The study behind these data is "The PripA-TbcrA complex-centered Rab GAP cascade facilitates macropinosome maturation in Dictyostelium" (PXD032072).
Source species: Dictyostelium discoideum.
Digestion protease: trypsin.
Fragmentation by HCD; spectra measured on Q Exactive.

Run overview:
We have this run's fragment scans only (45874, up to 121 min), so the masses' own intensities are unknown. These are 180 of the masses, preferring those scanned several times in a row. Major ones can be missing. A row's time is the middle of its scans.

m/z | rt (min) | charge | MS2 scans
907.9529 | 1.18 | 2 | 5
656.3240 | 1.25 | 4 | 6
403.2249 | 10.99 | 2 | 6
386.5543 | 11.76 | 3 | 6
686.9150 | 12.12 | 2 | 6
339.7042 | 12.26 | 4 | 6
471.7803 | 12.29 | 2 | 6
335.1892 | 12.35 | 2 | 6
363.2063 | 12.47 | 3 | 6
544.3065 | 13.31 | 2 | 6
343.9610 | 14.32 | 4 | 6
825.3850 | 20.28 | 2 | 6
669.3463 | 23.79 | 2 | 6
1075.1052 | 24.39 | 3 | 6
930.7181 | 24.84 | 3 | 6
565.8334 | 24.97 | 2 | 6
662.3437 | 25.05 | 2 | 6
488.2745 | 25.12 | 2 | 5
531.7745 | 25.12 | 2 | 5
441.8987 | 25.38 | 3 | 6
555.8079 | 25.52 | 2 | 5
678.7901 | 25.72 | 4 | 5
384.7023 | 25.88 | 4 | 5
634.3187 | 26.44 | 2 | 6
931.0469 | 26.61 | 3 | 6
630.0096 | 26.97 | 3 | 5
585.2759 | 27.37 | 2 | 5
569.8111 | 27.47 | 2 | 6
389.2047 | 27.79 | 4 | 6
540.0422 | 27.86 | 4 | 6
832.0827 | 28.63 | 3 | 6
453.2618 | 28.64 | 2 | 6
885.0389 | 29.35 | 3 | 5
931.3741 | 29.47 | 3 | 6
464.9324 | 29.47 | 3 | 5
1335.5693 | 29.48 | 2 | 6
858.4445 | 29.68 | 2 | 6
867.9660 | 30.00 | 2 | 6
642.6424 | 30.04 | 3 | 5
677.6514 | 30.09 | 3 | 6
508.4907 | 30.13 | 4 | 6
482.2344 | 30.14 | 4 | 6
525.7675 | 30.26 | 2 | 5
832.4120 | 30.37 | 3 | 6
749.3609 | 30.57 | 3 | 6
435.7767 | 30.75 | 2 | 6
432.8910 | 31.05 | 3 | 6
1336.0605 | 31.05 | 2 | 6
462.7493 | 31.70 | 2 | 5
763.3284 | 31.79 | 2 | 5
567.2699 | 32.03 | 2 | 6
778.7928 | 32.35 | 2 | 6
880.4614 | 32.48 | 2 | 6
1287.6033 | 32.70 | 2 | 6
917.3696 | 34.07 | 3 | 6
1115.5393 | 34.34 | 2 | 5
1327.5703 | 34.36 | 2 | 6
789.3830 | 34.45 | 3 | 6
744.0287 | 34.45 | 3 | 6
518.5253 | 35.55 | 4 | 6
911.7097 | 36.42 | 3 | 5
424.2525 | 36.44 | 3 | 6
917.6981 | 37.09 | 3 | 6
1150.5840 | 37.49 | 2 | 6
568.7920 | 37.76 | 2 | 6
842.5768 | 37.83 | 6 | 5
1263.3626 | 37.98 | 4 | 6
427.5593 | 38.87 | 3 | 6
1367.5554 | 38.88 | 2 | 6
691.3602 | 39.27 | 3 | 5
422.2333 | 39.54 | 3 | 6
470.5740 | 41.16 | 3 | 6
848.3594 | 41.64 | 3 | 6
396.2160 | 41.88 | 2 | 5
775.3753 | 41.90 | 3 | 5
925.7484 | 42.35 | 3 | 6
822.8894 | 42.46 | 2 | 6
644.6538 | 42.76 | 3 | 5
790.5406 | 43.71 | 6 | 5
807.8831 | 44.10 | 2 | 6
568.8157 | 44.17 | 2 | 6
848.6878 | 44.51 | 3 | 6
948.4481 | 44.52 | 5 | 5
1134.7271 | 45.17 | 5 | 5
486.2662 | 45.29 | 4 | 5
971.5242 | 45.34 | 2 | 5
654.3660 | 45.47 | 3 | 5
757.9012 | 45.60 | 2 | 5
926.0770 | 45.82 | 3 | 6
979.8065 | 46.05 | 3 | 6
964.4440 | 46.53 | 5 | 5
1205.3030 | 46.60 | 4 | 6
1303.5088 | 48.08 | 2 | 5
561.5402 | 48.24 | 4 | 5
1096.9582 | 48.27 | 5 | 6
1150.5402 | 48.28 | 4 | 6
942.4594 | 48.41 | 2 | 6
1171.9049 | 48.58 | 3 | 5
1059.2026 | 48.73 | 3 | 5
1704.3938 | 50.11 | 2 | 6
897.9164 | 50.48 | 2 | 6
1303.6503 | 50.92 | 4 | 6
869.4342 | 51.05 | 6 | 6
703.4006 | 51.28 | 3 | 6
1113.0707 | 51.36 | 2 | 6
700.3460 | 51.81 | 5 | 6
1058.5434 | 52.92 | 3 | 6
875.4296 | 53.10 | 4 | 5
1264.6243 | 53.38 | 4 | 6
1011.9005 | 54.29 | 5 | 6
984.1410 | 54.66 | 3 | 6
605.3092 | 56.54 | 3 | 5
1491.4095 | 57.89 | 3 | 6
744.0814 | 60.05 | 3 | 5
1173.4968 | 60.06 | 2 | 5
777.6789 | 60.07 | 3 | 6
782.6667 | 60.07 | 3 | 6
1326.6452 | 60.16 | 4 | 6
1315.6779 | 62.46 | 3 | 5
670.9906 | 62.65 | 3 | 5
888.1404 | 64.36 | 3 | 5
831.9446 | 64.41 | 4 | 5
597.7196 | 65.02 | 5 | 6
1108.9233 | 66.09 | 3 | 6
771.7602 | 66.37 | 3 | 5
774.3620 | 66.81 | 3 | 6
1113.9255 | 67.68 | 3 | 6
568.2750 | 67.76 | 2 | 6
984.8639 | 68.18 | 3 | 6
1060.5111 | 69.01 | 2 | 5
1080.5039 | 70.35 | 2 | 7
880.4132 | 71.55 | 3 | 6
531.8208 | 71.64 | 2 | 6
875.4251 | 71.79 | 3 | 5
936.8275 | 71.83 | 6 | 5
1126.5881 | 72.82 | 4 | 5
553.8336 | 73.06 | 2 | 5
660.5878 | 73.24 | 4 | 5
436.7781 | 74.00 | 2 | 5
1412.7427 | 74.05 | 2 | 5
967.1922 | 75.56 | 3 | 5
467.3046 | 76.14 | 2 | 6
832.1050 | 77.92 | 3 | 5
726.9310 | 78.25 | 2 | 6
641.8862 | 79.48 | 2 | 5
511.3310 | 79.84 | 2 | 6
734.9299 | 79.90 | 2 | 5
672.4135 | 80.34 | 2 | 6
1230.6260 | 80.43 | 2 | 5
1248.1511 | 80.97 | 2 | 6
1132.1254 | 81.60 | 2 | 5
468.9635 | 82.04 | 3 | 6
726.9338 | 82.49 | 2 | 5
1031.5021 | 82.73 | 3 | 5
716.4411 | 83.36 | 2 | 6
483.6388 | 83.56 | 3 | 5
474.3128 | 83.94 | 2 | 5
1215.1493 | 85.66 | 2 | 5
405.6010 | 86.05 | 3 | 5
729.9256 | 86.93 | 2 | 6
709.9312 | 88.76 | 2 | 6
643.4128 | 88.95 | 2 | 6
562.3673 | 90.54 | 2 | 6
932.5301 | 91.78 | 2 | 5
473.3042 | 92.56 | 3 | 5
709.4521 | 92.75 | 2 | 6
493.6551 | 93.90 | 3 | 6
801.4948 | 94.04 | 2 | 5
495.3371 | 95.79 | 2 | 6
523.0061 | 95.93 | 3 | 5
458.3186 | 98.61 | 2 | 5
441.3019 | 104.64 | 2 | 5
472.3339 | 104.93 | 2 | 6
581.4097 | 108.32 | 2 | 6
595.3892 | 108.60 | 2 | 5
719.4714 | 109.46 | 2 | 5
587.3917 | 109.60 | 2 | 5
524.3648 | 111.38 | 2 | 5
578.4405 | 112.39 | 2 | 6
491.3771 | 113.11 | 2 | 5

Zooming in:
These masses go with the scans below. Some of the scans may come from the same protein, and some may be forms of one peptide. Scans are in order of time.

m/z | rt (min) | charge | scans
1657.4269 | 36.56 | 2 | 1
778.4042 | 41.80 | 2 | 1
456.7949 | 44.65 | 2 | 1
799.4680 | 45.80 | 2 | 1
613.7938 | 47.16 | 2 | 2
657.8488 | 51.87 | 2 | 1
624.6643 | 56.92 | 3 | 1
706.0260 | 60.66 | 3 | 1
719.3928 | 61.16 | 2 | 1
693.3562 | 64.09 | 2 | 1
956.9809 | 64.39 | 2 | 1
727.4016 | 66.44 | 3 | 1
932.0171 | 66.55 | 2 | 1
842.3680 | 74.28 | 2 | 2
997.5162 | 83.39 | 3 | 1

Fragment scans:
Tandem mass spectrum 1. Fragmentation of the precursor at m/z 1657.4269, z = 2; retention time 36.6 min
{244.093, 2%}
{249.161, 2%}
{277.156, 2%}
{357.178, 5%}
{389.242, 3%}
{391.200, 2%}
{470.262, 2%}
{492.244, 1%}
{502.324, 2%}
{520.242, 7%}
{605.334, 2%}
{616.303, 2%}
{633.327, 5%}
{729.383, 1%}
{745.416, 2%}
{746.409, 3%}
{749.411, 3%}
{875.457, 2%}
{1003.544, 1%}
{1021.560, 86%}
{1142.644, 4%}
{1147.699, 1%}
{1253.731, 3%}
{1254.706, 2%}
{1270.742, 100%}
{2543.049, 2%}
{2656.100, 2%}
Sequence: KQLVNLKM[+15.9949]IWISHLHADHHLGIPNLLEK (toss-up, 60%)
Assignments:
389.242: y3
470.262: int NLLE
502.324: y4
1253.731: b10-NH3
1270.742: b10

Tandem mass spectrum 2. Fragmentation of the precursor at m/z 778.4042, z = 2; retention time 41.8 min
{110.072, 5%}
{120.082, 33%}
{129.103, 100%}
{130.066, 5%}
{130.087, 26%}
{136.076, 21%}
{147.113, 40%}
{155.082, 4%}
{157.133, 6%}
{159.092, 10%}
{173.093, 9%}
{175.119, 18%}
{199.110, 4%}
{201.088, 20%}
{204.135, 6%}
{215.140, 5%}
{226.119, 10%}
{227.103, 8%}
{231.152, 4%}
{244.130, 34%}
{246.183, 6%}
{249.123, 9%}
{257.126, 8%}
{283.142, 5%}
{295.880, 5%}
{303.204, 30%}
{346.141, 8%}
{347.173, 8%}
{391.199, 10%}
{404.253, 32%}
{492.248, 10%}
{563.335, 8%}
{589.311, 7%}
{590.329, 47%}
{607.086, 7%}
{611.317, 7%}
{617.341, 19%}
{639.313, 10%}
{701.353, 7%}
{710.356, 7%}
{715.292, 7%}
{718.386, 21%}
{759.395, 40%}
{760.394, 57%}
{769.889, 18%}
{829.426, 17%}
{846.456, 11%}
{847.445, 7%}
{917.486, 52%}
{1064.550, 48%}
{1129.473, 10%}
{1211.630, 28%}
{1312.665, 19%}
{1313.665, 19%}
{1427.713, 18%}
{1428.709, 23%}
Sequence: KDTFFAQQWTGVK (near certain, 99%)
Assignments:
120.082: imm. F
129.103: y1-H2O
130.087: y1-NH3
147.113: y1
159.092: imm. W
226.119: b2-H2O
227.103: b2-NH3
244.130: b2
246.183: y2
249.123: int TF
257.126: int QQ
303.204: y3
347.173: int FAQ
404.253: y4
492.248: b4
590.329: y5
639.313: b5
701.353: y6-NH3
710.356: b6
718.386: y6
769.889: p-NH3^2
829.426: y7-NH3
846.456: y7
917.486: y8
1064.550: y9
1211.630: y10
1312.665: y11
1313.665: y11 isotope
1427.713: y12
1428.709: y12 isotope

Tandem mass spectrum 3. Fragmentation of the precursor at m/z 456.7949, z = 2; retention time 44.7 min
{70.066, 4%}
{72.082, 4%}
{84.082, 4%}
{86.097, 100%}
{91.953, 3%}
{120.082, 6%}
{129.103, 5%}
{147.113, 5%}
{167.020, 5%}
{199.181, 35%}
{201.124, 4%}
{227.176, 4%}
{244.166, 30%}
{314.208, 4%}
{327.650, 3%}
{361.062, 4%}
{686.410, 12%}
Sequence: LLSILEPK (toss-up, 55%); alternatively LLDTIIPK (long shot, 10%)
Another sequence also explains some of the peaks.
Assignments, assuming the first:
70.066: imm. P
84.082: imm. K-NH3
86.097: imm. L/I
129.103: y1-H2O
147.113: y1
199.181: a2
201.124: int LS
227.176: b2
244.166: y2
314.208: b3
686.410: y6

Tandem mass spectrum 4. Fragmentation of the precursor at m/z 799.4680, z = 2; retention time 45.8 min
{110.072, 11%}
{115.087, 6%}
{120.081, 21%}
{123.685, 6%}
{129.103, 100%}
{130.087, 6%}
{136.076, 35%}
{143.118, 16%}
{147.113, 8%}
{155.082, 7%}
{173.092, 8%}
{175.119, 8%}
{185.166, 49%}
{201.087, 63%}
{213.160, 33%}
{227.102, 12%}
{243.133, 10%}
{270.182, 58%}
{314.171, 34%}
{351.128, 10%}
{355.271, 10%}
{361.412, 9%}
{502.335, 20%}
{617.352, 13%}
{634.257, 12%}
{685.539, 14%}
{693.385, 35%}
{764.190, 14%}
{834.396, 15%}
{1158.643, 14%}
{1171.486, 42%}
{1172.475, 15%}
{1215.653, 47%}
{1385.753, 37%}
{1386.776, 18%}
Sequence: LVGIGAEELVDKNLK (near certain, 99%)
Assignments:
129.103: y1-H2O
130.087: y1-NH3
147.113: y1
185.166: a2
213.160: b2
270.182: b3
502.335: y4
617.352: y5
693.385: y13^2
1158.643: y10
1215.653: y11
1385.753: y13

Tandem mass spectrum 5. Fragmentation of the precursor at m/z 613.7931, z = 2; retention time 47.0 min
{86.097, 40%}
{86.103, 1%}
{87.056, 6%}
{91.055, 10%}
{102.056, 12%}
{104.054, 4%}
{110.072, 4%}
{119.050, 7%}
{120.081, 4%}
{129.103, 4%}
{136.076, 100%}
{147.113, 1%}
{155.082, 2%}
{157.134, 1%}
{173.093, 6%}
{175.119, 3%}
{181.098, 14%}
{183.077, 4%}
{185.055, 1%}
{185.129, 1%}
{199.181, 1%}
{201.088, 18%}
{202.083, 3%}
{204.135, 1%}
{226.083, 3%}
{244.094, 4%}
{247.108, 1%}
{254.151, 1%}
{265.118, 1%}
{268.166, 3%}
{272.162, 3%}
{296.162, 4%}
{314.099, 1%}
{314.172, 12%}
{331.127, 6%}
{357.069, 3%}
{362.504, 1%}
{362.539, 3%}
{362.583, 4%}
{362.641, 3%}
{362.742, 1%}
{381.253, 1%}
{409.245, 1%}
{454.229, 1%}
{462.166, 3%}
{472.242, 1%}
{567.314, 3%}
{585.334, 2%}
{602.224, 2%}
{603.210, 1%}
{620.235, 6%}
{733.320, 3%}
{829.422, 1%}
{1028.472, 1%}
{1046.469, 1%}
Sequence: not identified

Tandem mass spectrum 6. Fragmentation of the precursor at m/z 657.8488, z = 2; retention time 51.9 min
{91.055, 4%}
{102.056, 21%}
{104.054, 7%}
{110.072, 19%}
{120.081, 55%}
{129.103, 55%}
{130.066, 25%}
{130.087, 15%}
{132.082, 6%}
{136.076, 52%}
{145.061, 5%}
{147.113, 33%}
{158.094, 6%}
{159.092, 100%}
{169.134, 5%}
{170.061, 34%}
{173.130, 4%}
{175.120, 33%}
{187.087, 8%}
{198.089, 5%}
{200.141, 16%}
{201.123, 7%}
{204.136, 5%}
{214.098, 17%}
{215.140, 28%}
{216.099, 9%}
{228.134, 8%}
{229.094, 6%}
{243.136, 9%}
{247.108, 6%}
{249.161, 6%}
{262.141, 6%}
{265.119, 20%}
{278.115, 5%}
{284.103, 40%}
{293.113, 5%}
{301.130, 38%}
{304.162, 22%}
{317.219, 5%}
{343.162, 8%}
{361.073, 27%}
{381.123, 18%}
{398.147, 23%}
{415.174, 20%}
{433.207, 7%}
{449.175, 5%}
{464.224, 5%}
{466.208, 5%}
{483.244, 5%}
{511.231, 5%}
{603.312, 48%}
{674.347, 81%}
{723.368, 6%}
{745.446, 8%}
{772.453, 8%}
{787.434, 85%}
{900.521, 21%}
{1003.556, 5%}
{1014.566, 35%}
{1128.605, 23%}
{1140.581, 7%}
Sequence: WNNLLAGIEER (near certain, 99%)
Assignments:
102.056: imm. E
158.094: y1-NH3
159.092: imm. W
175.120: y1
200.141: int NL-CO
215.140: int IE-CO
228.134: int NL
229.094: int NN
243.136: int IE
284.103: b2-NH3
301.130: b2
304.162: y2
398.147: b3-NH3
415.174: b3
433.207: y3
511.231: b4-NH3
603.312: y5
674.347: y6
787.434: y7
900.521: y8
1014.566: y9
1128.605: y10
1140.581: b10

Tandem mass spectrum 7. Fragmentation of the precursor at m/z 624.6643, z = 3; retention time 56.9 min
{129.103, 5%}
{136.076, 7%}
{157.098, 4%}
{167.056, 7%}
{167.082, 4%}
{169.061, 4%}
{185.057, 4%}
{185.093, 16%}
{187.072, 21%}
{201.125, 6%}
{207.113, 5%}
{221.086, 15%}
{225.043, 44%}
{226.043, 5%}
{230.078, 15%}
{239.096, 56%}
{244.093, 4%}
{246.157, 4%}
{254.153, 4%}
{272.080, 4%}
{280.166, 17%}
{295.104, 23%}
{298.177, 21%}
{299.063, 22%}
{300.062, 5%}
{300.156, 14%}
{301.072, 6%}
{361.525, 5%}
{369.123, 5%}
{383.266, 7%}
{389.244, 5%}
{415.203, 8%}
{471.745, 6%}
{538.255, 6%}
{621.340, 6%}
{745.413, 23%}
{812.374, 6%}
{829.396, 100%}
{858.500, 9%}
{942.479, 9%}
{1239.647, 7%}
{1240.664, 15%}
Sequence: EGLVSFPSIIPGHYEAR (very likely, 90%)
Assignments:
136.076: imm. Y
169.061: b2-H2O
187.072: b2
246.157: y2
280.166: int PSI-H2O
298.177: int PSI
300.156: b3
415.203: y7^2
471.745: y8^2
812.374: y7-NH3
829.396: y7
942.479: y8
1239.647: y11

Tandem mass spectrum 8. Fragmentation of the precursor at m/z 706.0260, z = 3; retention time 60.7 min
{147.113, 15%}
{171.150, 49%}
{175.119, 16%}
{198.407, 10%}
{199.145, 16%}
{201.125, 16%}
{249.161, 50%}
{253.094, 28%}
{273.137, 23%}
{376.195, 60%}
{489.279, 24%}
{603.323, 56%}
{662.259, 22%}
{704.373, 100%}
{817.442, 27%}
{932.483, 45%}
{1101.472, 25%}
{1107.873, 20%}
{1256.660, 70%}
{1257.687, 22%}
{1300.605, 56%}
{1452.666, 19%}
Sequence: VVDFFHDPNLDITNISNR (near certain, 99%)
Assignments:
171.150: a2
175.119: y1
199.145: b2
201.125: int IS
253.094: int HD
376.195: y3
489.279: y4
603.323: y5
704.373: y6
932.483: y8
1256.660: y11

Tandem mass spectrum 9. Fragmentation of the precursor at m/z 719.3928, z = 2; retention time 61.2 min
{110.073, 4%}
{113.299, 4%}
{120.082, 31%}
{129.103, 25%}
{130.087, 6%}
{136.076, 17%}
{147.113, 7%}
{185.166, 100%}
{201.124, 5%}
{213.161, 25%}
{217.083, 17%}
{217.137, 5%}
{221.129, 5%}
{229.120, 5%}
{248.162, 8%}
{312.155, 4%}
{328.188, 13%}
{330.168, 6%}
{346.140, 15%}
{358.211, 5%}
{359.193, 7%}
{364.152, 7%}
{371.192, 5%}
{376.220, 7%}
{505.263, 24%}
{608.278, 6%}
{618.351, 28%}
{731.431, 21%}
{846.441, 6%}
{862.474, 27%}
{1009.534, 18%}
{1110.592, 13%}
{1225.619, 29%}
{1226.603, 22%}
Sequence: VLDTFMLLEQTK (near certain, 99%)
Assignments:
120.082: imm. F
129.103: y1-H2O
130.087: y1-NH3
147.113: y1
185.166: a2
201.124: int LD-CO
213.161: b2
217.083: int DT
229.120: int LD
248.162: y2
312.155: int LDT-H2O
328.188: b3
330.168: int LDT
346.140: int DTF-H2O
358.211: y3-H2O
359.193: y3-NH3
364.152: int DTF
371.192: int LEQ
376.220: y3
505.263: y4
618.351: y5
731.431: y6
862.474: y7
1009.534: y8
1110.592: y9
1225.619: y10

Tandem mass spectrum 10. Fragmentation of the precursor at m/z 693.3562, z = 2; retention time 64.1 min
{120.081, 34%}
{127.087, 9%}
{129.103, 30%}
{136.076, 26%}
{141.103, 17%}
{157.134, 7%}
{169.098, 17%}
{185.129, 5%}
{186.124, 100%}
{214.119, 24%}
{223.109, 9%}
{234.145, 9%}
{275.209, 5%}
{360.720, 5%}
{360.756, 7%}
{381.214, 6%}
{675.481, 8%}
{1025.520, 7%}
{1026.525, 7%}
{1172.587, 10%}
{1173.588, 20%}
Sequence: NVFDTDLSLFSK (very likely, 90%)
Assignments:
120.081: imm. F
129.103: y1-H2O
186.124: a2
214.119: b2
234.145: y2
381.214: y3
1025.520: y9
1026.525: y9 isotope
1172.587: y10

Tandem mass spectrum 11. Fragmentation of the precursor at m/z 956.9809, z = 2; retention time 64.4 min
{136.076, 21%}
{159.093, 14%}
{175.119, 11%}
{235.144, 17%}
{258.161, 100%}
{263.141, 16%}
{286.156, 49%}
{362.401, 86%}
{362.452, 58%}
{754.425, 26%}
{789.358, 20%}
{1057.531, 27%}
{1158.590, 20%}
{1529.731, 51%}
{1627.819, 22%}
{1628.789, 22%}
Sequence: WVVGPDTTTSDLYFGVR (very likely, 90%)
Assignments:
136.076: imm. Y
159.093: imm. W
175.119: y1
258.161: a2
286.156: b2
754.425: y6
1057.531: y9
1158.590: y10

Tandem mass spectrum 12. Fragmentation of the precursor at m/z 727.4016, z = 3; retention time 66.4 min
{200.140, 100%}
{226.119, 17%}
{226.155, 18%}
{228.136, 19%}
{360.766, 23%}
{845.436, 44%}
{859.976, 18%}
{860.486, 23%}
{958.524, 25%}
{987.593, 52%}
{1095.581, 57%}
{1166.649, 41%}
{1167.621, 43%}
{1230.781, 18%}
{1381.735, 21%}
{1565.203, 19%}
Sequence: NIFSPQLTLAHIDELEIAR (very likely, 90%)
Assignments:
200.140: a2
226.119: int PQ
228.136: b2
845.436: y7
859.976: y15^2
958.524: y8
1095.581: y9

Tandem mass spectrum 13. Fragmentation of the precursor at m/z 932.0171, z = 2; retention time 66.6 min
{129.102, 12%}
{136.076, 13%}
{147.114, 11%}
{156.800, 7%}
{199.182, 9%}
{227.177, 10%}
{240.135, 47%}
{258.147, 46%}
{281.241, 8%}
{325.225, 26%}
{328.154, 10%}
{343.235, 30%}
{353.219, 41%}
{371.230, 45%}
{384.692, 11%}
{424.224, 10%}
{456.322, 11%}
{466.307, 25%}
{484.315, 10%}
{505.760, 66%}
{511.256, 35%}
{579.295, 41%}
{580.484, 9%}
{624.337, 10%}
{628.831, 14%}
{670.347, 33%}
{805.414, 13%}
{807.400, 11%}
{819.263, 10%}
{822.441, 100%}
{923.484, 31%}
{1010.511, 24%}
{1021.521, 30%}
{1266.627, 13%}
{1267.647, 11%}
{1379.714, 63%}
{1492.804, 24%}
Sequence: LGSIILDDLTPTISNYK (near certain, 99%)
Assignments:
129.102: y1-H2O
136.076: imm. Y
147.114: y1
199.182: int II-CO
227.177: int II
240.135: b3-H2O
258.147: b3
343.235: a4
353.219: b4-H2O
371.230: b4
424.224: y3
456.322: a5
466.307: b5-H2O
484.315: b5
511.256: y4
624.337: y5
805.414: y7-NH3
822.441: y7
923.484: y8
1266.627: y11
1379.714: y12
1492.804: y13

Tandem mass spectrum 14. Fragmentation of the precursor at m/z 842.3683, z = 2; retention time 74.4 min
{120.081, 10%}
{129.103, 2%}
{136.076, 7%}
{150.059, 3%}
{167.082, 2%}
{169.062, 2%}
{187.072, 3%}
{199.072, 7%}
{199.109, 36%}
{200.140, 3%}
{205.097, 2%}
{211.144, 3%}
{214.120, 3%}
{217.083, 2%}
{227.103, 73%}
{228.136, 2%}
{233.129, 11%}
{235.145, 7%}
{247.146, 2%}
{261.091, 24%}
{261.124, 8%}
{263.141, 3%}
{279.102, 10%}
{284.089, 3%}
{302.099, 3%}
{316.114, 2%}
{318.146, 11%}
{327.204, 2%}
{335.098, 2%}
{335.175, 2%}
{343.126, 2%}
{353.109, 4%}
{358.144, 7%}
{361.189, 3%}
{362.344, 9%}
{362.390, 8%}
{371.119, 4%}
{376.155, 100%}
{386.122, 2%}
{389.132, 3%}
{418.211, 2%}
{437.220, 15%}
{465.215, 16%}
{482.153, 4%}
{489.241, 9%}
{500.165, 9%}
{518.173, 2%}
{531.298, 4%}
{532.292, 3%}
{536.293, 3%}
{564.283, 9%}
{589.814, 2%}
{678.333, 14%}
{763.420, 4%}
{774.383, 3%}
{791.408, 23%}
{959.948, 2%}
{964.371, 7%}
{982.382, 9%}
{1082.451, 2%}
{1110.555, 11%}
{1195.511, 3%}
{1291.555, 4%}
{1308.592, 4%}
Sequence: no peptide assigned

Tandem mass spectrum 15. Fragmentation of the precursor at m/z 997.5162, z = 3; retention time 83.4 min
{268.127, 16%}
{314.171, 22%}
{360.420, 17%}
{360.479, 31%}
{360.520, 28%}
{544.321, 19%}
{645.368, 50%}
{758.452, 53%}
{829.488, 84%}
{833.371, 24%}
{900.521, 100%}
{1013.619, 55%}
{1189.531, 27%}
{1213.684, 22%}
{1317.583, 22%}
Sequence: FDAFLHDQSQQFAELEALAALTQQLR (very likely, 90%)
Assignments:
314.171: int AEL
544.321: y4
645.368: y5
758.452: y6
829.488: y7
900.521: y8
1013.619: y9
1189.531: b10
1213.684: y11
1317.583: b11

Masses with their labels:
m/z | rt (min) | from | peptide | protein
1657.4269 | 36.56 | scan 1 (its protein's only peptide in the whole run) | KQLVNLKM[+15.9949]IWISHLHADHHLGIPNLLEK (uncertain) | ribonuclease Z (Q551E0), if the peptide is right (rests on one peptide)
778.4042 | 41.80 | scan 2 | KDTFFAQQWTGVK | abpA
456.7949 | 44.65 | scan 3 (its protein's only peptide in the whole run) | LLSILEPK (uncertain) | Uncharacterized protein (Q54M68), if the peptide is right (rests on one peptide)
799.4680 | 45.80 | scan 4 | LVGIGAEELVDKNLK | abpA
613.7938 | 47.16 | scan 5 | unknown | -
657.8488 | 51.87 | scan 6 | WNNLLAGIEER | abpA
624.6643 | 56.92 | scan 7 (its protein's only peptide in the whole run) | EGLVSFPSIIPGHYEAR | SKICH domain-containing protein (Q86AC9) (rests on one peptide)
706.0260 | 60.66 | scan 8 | VVDFFHDPNLDITNISNR | vps13A
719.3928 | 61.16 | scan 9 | VLDTFMLLEQTK | abpA
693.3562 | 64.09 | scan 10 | NVFDTDLSLFSK | gefF
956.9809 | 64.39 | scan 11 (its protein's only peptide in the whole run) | WVVGPDTTTSDLYFGVR | F-box domain-containing protein (Q54TF2) (rests on one peptide)
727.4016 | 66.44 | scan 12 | NIFSPQLTLAHIDELEIAR | gefF
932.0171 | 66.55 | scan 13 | LGSIILDDLTPTISNYK | vps13A
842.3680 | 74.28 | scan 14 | unknown | -
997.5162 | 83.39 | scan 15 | FDAFLHDQSQQFAELEALAALTQQLR | abpA

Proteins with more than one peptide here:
- Scans 2, 4, 6, 9 and 15: 5 peptides of Alpha-actinin A (abpA, P05095). These scans cover residues 99-113, 257-268, 468-480, 544-569 and 590-600 of its 861 residues.
- Scans 8 and 13: 2 peptides of Intermembrane lipid transfer protein vps13A (vps13A, Q54LB8). These scans cover residues 605-622 and 1170-1186 of its 3373 residues.
- Scans 10 and 12: 2 peptides of Ras guanine nucleotide exchange factor F (gefF, Q54C94). These scans cover residues 614-625 and 823-841 of its 1127 residues.